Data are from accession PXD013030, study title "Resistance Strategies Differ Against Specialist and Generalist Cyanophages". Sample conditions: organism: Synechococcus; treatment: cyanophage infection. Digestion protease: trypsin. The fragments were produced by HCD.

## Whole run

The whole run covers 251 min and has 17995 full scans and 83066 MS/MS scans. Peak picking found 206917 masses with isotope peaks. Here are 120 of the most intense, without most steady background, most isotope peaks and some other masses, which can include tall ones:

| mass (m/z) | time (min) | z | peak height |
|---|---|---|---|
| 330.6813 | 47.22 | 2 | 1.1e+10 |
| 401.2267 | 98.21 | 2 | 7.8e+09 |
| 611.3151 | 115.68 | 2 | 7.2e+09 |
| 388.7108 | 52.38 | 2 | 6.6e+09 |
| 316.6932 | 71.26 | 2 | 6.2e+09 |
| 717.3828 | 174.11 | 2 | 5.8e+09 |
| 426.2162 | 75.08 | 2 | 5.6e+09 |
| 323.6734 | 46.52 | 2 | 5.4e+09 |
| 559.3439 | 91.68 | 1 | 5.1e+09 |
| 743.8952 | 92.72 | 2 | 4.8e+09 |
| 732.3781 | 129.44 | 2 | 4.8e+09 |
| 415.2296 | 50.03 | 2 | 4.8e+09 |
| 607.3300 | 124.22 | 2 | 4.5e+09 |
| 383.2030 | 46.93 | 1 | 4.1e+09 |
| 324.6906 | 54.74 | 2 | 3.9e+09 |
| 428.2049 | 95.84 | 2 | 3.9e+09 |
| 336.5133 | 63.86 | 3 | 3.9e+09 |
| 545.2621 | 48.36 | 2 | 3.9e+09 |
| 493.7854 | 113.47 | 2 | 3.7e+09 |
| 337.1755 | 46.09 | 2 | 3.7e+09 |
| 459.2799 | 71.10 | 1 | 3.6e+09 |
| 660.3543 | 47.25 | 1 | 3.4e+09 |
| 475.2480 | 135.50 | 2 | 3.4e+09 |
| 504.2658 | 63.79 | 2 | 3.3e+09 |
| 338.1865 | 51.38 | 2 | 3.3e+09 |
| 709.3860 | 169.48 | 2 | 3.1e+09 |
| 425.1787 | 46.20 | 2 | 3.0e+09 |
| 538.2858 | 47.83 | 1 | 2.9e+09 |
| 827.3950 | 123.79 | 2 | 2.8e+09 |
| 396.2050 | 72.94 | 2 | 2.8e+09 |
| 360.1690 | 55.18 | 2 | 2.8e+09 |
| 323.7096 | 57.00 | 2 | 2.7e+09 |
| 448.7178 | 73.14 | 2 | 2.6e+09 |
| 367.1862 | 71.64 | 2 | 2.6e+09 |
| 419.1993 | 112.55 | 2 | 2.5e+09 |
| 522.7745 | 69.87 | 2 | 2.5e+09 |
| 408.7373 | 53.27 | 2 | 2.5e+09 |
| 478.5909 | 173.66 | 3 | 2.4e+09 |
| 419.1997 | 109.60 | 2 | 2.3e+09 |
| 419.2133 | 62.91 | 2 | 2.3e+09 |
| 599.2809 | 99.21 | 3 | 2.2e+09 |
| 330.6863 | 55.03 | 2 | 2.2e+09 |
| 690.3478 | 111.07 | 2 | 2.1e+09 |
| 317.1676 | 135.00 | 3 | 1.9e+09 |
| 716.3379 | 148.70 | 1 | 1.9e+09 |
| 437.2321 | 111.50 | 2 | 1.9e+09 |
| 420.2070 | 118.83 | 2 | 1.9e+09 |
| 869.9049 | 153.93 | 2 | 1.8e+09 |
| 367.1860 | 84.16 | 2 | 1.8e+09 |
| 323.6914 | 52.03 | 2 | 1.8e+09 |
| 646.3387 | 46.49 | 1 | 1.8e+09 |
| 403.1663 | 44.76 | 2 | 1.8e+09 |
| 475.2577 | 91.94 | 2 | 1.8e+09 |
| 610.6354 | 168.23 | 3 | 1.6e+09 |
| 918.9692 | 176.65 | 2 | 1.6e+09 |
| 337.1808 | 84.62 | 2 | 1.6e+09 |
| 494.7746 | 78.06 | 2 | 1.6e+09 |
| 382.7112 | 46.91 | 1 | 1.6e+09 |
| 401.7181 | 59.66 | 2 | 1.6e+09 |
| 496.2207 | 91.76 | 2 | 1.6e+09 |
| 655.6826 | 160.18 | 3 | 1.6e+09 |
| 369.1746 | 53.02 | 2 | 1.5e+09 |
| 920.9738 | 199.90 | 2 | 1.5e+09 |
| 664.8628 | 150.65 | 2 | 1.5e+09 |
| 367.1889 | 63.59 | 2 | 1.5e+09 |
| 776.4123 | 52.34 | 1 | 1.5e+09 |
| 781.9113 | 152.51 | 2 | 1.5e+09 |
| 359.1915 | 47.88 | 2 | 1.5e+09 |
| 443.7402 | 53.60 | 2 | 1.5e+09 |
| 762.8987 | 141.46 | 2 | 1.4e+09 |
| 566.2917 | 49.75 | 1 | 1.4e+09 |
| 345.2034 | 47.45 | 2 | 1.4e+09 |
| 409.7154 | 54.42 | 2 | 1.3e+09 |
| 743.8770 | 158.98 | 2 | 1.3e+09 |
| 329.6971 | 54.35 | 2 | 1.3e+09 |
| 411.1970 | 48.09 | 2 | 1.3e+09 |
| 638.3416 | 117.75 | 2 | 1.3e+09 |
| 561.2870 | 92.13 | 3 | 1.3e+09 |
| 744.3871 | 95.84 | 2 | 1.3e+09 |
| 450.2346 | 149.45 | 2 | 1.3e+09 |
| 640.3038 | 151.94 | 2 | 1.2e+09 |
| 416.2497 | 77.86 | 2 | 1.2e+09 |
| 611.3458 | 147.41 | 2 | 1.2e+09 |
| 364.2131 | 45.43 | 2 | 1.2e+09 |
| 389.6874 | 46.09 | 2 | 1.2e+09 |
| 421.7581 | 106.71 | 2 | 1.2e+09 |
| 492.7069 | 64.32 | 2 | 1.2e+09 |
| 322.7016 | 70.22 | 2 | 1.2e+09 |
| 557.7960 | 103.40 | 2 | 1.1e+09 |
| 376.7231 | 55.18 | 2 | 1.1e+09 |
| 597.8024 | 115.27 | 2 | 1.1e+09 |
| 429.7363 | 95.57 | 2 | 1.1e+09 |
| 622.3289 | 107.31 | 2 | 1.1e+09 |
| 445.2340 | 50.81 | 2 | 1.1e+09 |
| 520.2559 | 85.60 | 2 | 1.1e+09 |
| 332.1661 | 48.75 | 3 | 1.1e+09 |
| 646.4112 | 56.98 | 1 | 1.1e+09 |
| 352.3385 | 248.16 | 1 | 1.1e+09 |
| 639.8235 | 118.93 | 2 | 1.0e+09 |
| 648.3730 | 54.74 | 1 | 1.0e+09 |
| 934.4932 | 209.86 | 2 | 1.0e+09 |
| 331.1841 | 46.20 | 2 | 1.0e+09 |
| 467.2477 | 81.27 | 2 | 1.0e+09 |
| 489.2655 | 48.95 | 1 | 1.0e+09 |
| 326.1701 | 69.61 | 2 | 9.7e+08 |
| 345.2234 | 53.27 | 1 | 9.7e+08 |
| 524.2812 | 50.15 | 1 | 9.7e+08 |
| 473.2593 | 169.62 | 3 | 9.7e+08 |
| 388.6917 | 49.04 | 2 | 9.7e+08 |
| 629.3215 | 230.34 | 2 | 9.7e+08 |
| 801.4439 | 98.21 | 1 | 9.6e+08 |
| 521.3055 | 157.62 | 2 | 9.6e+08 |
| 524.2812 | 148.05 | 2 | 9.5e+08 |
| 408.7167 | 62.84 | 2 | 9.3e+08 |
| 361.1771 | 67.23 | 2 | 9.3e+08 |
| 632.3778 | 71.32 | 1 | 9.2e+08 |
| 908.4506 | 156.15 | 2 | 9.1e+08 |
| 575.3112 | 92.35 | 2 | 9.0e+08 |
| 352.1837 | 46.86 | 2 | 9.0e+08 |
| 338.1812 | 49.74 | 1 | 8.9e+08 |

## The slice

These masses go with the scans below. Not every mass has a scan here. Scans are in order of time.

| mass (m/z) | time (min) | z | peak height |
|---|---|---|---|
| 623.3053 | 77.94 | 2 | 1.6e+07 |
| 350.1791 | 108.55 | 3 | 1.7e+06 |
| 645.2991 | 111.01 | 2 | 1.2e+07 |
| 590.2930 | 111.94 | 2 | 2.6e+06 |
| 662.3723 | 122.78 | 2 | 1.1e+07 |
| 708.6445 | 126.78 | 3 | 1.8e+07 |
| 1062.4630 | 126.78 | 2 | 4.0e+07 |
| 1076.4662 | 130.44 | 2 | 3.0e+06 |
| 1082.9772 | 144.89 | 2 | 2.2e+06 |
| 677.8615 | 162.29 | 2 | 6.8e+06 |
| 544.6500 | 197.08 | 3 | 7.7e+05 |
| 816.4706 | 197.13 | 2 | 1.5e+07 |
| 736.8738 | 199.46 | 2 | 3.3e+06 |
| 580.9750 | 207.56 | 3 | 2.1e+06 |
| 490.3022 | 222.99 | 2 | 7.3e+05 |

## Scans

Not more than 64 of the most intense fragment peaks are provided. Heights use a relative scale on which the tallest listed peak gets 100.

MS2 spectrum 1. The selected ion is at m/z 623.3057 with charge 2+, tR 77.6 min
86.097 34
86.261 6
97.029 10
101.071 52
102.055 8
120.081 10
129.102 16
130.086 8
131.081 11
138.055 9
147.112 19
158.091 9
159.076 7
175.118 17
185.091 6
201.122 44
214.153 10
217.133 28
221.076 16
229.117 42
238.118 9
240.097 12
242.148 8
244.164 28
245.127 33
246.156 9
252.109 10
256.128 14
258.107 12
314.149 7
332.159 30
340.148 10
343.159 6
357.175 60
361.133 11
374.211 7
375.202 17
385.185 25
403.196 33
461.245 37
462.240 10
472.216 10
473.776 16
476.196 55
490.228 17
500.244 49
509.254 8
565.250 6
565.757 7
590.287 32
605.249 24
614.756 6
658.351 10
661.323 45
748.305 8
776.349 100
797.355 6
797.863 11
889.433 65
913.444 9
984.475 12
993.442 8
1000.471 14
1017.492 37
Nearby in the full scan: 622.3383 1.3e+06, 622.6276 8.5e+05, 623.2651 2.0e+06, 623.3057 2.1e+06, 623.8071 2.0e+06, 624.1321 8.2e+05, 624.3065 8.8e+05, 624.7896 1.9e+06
Proposed sequence: VEQLDAESQAR (0.99)
Peak labels:
175.118 → y1
246.156 → y2
374.211 → y3
461.245 → y4
590.287 → y5
661.323 → y6
776.349 → y7
889.433 → y8
1017.492 → y9
509.254 → y9²⁺
229.117 → b2
357.175 → b3
158.091 → y1-NH3
500.244 → y9-H2O²⁺
340.148 → b3-NH3
201.122 → a2
214.153 → int(QL-CO)
240.097 → int(EQ-H2O)
242.148 → int(QL)
258.107 → int(EQ)
86.097 → immonium L/I
101.071 → immonium Q
102.055 → immonium E

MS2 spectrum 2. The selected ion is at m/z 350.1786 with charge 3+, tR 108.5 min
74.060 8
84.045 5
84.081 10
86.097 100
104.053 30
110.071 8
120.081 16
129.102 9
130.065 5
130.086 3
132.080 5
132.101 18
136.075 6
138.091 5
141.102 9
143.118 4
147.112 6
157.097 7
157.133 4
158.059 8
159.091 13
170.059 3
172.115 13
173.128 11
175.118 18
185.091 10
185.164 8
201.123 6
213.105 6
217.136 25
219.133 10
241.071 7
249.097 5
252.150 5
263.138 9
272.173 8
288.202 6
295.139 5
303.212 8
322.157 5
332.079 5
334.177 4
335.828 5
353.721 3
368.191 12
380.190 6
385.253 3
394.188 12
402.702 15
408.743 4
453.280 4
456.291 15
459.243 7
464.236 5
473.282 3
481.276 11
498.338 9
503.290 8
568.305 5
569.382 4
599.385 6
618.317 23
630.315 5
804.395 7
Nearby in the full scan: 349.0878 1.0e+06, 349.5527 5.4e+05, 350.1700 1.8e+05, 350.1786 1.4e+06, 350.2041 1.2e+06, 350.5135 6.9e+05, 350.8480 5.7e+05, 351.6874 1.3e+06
Proposed sequence: MIWDAEKR (0.99)
Peak labels:
175.118 → y1
303.212 → y2
503.290 → y4
252.150 → y4²⁺
618.317 → y5
804.395 → y6
402.702 → y6²⁺
459.243 → y7²⁺
394.188 → y6-NH3²⁺
217.136 → a2
84.045 → immonium E-H2O
84.081 → immonium K-NH3
86.097 → immonium L/I
104.053 → immonium M
159.091 → immonium W

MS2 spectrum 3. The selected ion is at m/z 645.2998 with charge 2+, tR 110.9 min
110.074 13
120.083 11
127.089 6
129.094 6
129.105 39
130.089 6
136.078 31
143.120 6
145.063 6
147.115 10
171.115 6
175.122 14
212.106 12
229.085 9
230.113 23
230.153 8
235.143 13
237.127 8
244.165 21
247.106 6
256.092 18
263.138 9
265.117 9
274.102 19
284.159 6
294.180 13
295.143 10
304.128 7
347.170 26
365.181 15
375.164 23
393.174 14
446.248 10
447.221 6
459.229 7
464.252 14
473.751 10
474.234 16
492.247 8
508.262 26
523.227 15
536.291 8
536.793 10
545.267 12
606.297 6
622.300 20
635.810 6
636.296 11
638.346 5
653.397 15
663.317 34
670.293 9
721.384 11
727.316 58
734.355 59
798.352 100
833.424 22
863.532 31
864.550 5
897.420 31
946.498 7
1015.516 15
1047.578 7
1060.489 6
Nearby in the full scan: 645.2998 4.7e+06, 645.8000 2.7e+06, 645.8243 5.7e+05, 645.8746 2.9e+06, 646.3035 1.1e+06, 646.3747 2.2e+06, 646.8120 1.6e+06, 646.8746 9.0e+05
Proposed sequence: AGTYVAGFSNM(ox)R (0.99)
Peak labels:
523.227 → y4
670.293 → y5
727.316 → y6
798.352 → y7
897.420 → y8
1060.489 → y9
230.113 → b3
393.174 → b4
492.247 → b5
459.229 → y4-CH4SO
606.297 → y5-CH4SO
663.317 → y6-CH4SO
734.355 → y7-CH4SO
833.424 → y8-CH4SO
375.164 → b4-H2O
474.234 → b5-H2O
545.267 → b6-H2O
365.181 → a4
636.296 → precursor-H2O²⁺

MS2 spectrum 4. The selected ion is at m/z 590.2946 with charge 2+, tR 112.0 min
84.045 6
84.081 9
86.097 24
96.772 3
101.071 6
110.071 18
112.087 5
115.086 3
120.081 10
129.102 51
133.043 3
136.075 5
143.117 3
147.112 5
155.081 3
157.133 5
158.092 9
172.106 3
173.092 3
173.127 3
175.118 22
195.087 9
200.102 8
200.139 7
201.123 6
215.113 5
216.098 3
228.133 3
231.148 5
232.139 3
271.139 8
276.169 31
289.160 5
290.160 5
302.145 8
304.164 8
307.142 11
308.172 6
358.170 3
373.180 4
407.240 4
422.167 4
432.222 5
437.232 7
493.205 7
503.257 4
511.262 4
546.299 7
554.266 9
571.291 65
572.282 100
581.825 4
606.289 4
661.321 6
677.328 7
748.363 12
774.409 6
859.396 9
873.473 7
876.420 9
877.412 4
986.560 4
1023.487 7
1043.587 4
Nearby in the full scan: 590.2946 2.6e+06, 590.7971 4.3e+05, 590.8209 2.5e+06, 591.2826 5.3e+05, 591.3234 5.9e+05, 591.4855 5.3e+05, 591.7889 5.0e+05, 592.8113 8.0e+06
Proposed sequence: (cam)-VFQAALADC(cam)K (0.90)
Peak labels:
147.112 → y1
307.142 → y2
422.167 → y3
493.205 → y4
606.289 → y5
677.328 → y6
748.363 → y7
876.420 → y8
1023.487 → y9
304.164 → b2
432.222 → b3
503.257 → b4
859.396 → y8-NH3
129.102 → a1
276.169 → a2
271.139 → int(QAA)
84.045 → immonium Q-NH3
84.081 → immonium K-NH3
86.097 → immonium L/I
101.071 → immonium Q
120.081 → immonium F
133.043 → immonium C(cam)

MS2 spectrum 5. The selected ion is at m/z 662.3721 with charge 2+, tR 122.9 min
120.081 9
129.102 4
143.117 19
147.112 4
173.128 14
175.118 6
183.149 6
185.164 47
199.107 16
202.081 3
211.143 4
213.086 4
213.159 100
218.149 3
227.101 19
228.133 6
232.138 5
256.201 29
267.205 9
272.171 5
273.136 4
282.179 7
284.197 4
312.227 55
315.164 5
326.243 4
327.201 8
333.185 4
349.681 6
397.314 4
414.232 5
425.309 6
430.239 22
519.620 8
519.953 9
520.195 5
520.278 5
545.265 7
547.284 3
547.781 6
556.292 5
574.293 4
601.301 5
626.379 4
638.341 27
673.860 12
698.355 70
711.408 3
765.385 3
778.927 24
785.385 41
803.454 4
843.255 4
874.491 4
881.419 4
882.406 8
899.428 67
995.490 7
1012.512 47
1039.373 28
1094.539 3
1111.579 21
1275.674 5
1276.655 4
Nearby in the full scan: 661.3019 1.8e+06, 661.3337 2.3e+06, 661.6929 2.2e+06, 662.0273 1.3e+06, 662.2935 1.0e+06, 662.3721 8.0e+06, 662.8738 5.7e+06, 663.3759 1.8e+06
Proposed sequence: unassigned

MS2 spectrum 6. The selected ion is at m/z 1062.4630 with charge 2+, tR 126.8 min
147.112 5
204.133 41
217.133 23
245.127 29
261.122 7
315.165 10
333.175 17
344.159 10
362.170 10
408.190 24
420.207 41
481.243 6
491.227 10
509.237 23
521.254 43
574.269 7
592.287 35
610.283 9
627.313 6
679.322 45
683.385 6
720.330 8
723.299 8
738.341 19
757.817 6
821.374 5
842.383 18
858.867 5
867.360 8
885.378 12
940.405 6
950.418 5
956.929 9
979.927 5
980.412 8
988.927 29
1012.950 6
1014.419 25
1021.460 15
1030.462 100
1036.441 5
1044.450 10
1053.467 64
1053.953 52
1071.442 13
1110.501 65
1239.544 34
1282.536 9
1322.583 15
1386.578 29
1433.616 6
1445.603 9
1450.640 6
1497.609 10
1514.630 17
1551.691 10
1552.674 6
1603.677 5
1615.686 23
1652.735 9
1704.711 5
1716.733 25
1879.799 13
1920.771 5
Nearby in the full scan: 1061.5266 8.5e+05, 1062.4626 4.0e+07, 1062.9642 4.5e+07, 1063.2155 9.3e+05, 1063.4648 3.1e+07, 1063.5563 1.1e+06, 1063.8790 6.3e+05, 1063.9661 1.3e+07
Proposed sequence: FPYTTQM(ox)EGPNYSATSEGK (0.99)
Peak labels:
147.112 → y1
204.133 → y2
333.175 → y3
420.207 → y4
521.254 → y5
592.287 → y6
679.322 → y7
842.383 → y8
1110.501 → y11
1239.544 → y12
1386.578 → y13
1514.630 → y14
757.817 → y14²⁺
1615.686 → y15
1716.733 → y16
858.867 → y16²⁺
1879.799 → y17
940.405 → y17²⁺
988.927 → y18²⁺
245.127 → b2
408.190 → b3
509.237 → b4
610.283 → b5
738.341 → b6
885.378 → b7
1014.419 → b8
1071.442 → b9
1282.536 → b11
1445.603 → b12
1603.677 → b14
1704.711 → b15
1920.771 → b17
315.165 → y3-H2O
1322.583 → y13-CH4SO
1450.640 → y14-CH4SO
1497.609 → y14-NH3
1551.691 → y15-CH4SO
1652.735 → y16-CH4SO
956.929 → y18-CH4SO²⁺
979.927 → y18-H2O²⁺
980.412 → y18-NH3²⁺
491.227 → b4-H2O
720.330 → b6-H2O
821.374 → b7-CH4SO
867.360 → b7-H2O
950.418 → b8-CH4SO
217.133 → a2
481.243 → a4
1030.462 → precursor-CH4SO²⁺
1053.953 → precursor-NH3²⁺
261.122 → int(PY)
344.159 → int(PYT-H2O)
362.170 → int(PYT)

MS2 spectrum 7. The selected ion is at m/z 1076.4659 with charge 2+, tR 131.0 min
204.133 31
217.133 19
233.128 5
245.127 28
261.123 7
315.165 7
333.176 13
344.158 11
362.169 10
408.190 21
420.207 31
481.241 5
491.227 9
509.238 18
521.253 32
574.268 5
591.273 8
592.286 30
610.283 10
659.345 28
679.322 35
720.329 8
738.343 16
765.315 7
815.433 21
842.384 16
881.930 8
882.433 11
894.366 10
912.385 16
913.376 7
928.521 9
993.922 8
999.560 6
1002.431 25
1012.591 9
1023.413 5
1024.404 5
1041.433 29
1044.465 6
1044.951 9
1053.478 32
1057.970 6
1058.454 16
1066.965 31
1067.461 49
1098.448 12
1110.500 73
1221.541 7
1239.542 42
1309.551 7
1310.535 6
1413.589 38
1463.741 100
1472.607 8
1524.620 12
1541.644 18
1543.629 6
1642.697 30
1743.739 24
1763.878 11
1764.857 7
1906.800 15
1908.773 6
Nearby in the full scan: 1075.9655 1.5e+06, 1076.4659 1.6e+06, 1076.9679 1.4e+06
Compared with scan 6, this peptide measures about 28.01 Da heavier. The peaks in common include scan 6's y3, y4, y5, y6, y7, y8, y11 and y12. Shifted by that mass: that scan's b7 to 913.376, b11 to 1310.535.
Proposed sequence: FPYTT(fo)QM(ox)EGPNYSATSEGK (0.55)
Peak labels:
204.133 → y2
333.176 → y3
420.207 → y4
521.253 → y5
592.286 → y6
679.322 → y7
842.384 → y8
1053.478 → y10
1110.500 → y11
1239.542 → y12
245.127 → b2
408.190 → b3
509.238 → b4
913.376 → b7
1310.535 → b11
315.165 → y3-H2O
1221.541 → y12-H2O
993.922 → y18-H2O²⁺
491.227 → b4-H2O
1024.404 → b8-H2O
217.133 → a2
481.241 → a4
1044.465 → precursor-CH4SO²⁺
1067.461 → precursor-H2O²⁺
233.128 → int(PY-CO)
261.123 → int(PY)
344.158 → int(PYT-H2O)
362.169 → int(PYT)

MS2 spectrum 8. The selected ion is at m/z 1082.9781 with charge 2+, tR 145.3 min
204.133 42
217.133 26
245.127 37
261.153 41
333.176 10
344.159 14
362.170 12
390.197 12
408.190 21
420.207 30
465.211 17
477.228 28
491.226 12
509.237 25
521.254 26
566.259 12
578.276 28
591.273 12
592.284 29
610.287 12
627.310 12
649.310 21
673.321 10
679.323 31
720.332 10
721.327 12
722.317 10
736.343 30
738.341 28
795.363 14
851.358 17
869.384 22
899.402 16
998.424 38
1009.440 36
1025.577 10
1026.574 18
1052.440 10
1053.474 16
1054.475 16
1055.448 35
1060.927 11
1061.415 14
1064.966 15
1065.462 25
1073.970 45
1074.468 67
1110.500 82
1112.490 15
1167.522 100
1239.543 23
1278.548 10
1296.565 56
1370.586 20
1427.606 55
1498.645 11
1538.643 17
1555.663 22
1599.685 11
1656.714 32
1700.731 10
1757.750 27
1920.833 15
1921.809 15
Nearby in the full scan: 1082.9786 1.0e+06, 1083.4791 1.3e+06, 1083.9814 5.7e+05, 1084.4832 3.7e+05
Proposed sequence: unknown

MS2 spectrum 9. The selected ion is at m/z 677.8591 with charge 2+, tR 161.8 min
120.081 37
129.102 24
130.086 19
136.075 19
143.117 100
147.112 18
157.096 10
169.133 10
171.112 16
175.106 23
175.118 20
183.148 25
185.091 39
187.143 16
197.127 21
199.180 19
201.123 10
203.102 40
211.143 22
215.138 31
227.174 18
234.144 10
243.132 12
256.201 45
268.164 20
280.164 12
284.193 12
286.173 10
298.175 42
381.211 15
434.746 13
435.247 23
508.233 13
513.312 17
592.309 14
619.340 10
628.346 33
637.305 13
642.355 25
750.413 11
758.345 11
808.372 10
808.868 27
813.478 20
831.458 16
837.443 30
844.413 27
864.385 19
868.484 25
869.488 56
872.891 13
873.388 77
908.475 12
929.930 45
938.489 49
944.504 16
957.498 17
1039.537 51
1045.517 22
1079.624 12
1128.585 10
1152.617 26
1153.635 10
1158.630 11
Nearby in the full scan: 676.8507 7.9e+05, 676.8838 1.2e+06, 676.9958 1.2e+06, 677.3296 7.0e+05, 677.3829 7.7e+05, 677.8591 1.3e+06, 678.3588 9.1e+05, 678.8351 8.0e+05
Proposed sequence: TTLTTSLNAAFSK (0.90)
Peak labels:
147.112 → y1
234.144 → y2
381.211 → y3
750.413 → y7
837.443 → y8
938.489 → y9
1039.537 → y10
1152.617 → y11
203.102 → b2
129.102 → y1-H2O
130.086 → y1-NH3
185.091 → b2-H2O
298.175 → b3-H2O
175.106 → a2
120.081 → immonium F

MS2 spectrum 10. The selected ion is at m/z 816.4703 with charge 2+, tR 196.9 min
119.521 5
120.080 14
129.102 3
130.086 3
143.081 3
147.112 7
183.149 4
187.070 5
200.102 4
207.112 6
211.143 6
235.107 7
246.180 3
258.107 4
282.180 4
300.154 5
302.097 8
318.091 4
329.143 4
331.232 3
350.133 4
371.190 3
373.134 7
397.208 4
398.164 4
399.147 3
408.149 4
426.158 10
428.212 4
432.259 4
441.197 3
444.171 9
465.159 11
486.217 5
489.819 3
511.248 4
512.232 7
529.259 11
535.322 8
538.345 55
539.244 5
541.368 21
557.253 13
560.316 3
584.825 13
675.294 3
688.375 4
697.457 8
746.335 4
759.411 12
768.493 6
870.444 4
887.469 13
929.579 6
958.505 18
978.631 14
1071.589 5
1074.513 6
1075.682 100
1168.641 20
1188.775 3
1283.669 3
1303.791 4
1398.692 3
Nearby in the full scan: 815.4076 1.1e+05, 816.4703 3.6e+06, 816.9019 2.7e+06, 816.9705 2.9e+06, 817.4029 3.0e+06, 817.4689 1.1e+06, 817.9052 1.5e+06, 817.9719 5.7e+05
Proposed sequence: AAGEDLPPLAGVPIAIK (0.99)
Peak labels:
147.112 → y1
331.232 → y3
541.368 → y5
697.457 → y7
768.493 → y8
978.631 → y10
489.819 → y10²⁺
1075.682 → y11
538.345 → y11²⁺
1188.775 → y12
1303.791 → y13
143.081 → b2
200.102 → b3
329.143 → b4
444.171 → b5
557.253 → b6
129.102 → y1-H2O
130.086 → y1-NH3
426.158 → b5-H2O
539.244 → b6-H2O
529.259 → a6
183.149 → int(LP-CO)
187.070 → int(GE)
211.143 → int(LP)
258.107 → int(AGE)
282.180 → int(PLA)
302.097 → int(GED)
373.134 → int(AGED)
535.322 → int(PPLAGV)
Looks chimeric with: FSDDPLAQAQQWVK, 2+, precursor 816.90. Ions: b2 235.107, y2 246.180, b3 350.133, y3 432.259, b4 465.159, y4 560.316, b6 675.294, y5 688.375, b7 746.335, y6 759.411, y7 887.469, y8 958.505, y9 1071.589, y10 1168.641, y11 1283.669, y12 1398.692

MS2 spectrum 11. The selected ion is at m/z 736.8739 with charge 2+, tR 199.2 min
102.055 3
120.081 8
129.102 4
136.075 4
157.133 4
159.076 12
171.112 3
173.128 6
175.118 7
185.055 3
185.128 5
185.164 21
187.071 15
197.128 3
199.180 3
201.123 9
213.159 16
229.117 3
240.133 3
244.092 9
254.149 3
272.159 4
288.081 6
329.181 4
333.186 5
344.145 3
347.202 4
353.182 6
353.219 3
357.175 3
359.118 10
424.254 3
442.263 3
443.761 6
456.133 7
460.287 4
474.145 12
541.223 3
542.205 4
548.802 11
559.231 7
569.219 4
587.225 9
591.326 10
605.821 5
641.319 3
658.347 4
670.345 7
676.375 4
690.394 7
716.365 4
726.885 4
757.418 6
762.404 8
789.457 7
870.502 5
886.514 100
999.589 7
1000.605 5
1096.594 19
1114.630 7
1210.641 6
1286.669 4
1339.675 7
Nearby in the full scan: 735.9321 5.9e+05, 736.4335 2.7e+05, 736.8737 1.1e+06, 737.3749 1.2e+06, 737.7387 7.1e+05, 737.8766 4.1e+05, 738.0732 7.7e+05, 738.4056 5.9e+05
Proposed sequence: DAGDDLPVVMLTAR (0.99)
Peak labels:
175.118 → y1
347.202 → y3
460.287 → y4
591.326 → y5
690.394 → y6
789.457 → y7
886.514 → y8
443.761 → y8²⁺
999.589 → y9
1114.630 → y10
1286.669 → y12
187.071 → b2
244.092 → b3
359.118 → b4
474.145 → b5
587.225 → b6
456.133 → b5-H2O
569.219 → b6-H2O
159.076 → a2
559.231 → a6
197.128 → int(PV)
201.123 → int(DL-CO)
229.117 → int(DL)
288.081 → int(GDD)
344.145 → int(DDL)

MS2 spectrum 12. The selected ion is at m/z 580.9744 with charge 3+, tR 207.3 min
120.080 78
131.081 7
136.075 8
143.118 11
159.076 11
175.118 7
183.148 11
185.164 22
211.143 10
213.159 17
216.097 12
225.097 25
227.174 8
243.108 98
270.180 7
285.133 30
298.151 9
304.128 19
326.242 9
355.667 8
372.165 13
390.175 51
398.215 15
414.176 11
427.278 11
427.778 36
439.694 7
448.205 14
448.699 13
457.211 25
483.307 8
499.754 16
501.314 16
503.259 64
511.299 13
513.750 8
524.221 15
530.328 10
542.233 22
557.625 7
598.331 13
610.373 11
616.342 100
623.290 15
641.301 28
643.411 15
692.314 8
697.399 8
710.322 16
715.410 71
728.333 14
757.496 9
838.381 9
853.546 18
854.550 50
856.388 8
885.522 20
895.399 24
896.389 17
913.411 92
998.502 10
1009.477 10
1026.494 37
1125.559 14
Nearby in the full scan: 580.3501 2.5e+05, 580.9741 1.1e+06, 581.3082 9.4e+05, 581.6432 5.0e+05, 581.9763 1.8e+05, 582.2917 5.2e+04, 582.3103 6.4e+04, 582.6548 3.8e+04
Proposed sequence: EFHQVSQGLVLLFHS (0.99)
Peak labels:
243.108 → y2
390.175 → y3
503.259 → y4
616.342 → y5
715.410 → y6
885.522 → y8
414.176 → b3
542.233 → b4
641.301 → b5
728.333 → b6
856.388 → b7
913.411 → b8
457.211 → b8²⁺
1026.494 → b9
513.750 → b9²⁺
1125.559 → b10
225.097 → y2-H2O
372.165 → y3-H2O
598.331 → y5-H2O
697.399 → y6-H2O
524.221 → b4-H2O
623.290 → b5-H2O
710.322 → b6-H2O
355.667 → b6-H2O²⁺
838.381 → b7-H2O
895.399 → b8-H2O
896.389 → b8-NH3
448.205 → b8-H2O²⁺
448.699 → b8-NH3²⁺
1009.477 → b9-NH3
998.502 → a9
185.164 → int(LV-CO)
213.159 → int(LV)
216.097 → int(SQ)
227.174 → int(LL)
270.180 → int(GLV)
285.133 → int(FH)
326.242 → int(LVL)
398.215 → int(LFH)
511.299 → int(LLFH)
120.080 → immonium F

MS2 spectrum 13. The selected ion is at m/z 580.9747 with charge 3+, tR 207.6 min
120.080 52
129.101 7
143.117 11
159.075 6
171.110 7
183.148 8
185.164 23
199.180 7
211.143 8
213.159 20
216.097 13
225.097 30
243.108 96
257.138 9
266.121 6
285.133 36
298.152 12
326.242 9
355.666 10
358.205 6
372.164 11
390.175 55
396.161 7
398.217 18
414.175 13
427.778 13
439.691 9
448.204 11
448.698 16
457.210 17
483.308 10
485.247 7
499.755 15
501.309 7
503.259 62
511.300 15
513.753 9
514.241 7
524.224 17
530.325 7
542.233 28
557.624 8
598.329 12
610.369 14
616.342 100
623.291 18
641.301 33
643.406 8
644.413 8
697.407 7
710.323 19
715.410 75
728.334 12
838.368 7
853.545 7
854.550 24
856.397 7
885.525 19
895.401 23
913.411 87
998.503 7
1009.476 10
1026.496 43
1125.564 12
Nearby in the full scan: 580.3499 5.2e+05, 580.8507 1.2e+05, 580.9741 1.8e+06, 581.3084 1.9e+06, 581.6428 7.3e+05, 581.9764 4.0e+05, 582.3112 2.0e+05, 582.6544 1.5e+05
Same precursor as scan 12 and at about the same time. The peaks in common include that scan's b9, b9²⁺, b10, y2, y3, y4, y5 and y6.
Proposed sequence: EFHQVSQGLVLLFHS (0.99)
Peak labels:
243.108 → y2
390.175 → y3
503.259 → y4
616.342 → y5
715.410 → y6
358.205 → y6²⁺
414.175 → b3
542.233 → b4
641.301 → b5
728.334 → b6
856.397 → b7
913.411 → b8
457.210 → b8²⁺
1026.496 → b9
513.753 → b9²⁺
1125.564 → b10
225.097 → y2-H2O
372.164 → y3-H2O
485.247 → y4-H2O
598.329 → y5-H2O
396.161 → b3-H2O
524.224 → b4-H2O
623.291 → b5-H2O
710.323 → b6-H2O
355.666 → b6-H2O²⁺
895.401 → b8-H2O
448.204 → b8-H2O²⁺
448.698 → b8-NH3²⁺
1009.476 → b9-NH3
514.241 → a4
998.503 → a9
143.117 → int(GL-CO)
171.110 → int(GL)
185.164 → int(LV-CO)
213.159 → int(LV)
216.097 → int(SQ)
257.138 → int(FH-CO)
266.121 → int(HQ)
285.133 → int(FH)
326.242 → int(LVL)
398.217 → int(LFH)
511.300 → int(LLFH)
120.080 → immonium F

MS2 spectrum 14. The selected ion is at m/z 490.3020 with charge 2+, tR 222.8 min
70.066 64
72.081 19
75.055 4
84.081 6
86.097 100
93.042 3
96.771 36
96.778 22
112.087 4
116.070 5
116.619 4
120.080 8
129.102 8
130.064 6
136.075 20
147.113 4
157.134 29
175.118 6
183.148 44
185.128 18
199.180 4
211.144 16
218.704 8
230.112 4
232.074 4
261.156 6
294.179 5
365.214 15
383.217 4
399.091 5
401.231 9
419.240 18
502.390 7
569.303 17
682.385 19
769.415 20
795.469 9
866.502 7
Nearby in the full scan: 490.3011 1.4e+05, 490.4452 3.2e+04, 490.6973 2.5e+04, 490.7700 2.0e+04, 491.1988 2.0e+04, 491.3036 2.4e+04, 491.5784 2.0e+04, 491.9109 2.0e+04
Proposed sequence: LALLGFAFK (0.99)
Peak labels:
147.113 → y1
294.179 → y2
365.214 → y3
569.303 → y5
682.385 → y6
795.469 → y7
866.502 → y8
185.128 → b2
129.102 → y1-H2O
157.134 → a2
84.081 → immonium K-NH3
86.097 → immonium L/I
120.080 → immonium F

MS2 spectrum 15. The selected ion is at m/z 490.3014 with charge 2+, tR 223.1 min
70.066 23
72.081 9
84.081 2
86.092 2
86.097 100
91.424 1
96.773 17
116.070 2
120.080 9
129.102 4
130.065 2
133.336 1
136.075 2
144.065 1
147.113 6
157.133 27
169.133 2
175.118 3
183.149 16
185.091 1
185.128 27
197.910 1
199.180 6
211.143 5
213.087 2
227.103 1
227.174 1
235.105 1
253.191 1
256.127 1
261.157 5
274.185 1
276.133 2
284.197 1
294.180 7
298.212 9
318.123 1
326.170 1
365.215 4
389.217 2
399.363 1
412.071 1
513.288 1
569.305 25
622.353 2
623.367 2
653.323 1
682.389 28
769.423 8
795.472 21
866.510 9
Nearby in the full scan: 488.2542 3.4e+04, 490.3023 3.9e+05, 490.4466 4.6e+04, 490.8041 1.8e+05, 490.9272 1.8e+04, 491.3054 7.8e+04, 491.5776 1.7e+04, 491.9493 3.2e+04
The same precursor as scan 14 and at about the same time. The peaks in common include that scan's b2, y1, y2, y3, y5, y6, y7 and y8.
Proposed sequence: LALLGFAFK (0.99)
Peak labels:
147.113 → y1
294.180 → y2
365.215 → y3
569.305 → y5
682.389 → y6
795.472 → y7
866.510 → y8
185.128 → b2
298.212 → b3
129.102 → y1-H2O
157.133 → a2
199.180 → int(LL-CO)
227.174 → int(LL)
276.133 → int(GFA)
284.197 → int(LLG)
389.217 → int(LGFA)
84.081 → immonium K-NH3
86.097 → immonium L/I
120.080 → immonium F

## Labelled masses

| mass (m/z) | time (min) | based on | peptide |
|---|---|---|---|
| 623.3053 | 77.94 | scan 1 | VEQLDAESQAR |
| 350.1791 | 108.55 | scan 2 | MIWDAEKR |
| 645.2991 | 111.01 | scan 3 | AGTYVAGFSNM(ox)R |
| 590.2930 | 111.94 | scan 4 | (cam)-VFQAALADC(cam)K |
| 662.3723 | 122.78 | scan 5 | not assigned |
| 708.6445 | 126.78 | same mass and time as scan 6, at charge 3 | FPYTTQM(ox)EGPNYSATSEGK |
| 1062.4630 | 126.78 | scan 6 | FPYTTQM(ox)EGPNYSATSEGK |
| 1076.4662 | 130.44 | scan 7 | FPYTT(fo)QM(ox)EGPNYSATSEGK (uncertain) |
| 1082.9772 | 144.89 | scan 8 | not assigned |
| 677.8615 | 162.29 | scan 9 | TTLTTSLNAAFSK |
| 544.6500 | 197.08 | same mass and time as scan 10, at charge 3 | AAGEDLPPLAGVPIAIK |
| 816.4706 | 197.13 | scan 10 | AAGEDLPPLAGVPIAIK |
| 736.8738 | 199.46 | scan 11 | DAGDDLPVVMLTAR |
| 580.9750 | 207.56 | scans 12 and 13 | EFHQVSQGLVLLFHS |
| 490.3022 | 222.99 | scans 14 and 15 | LALLGFAFK |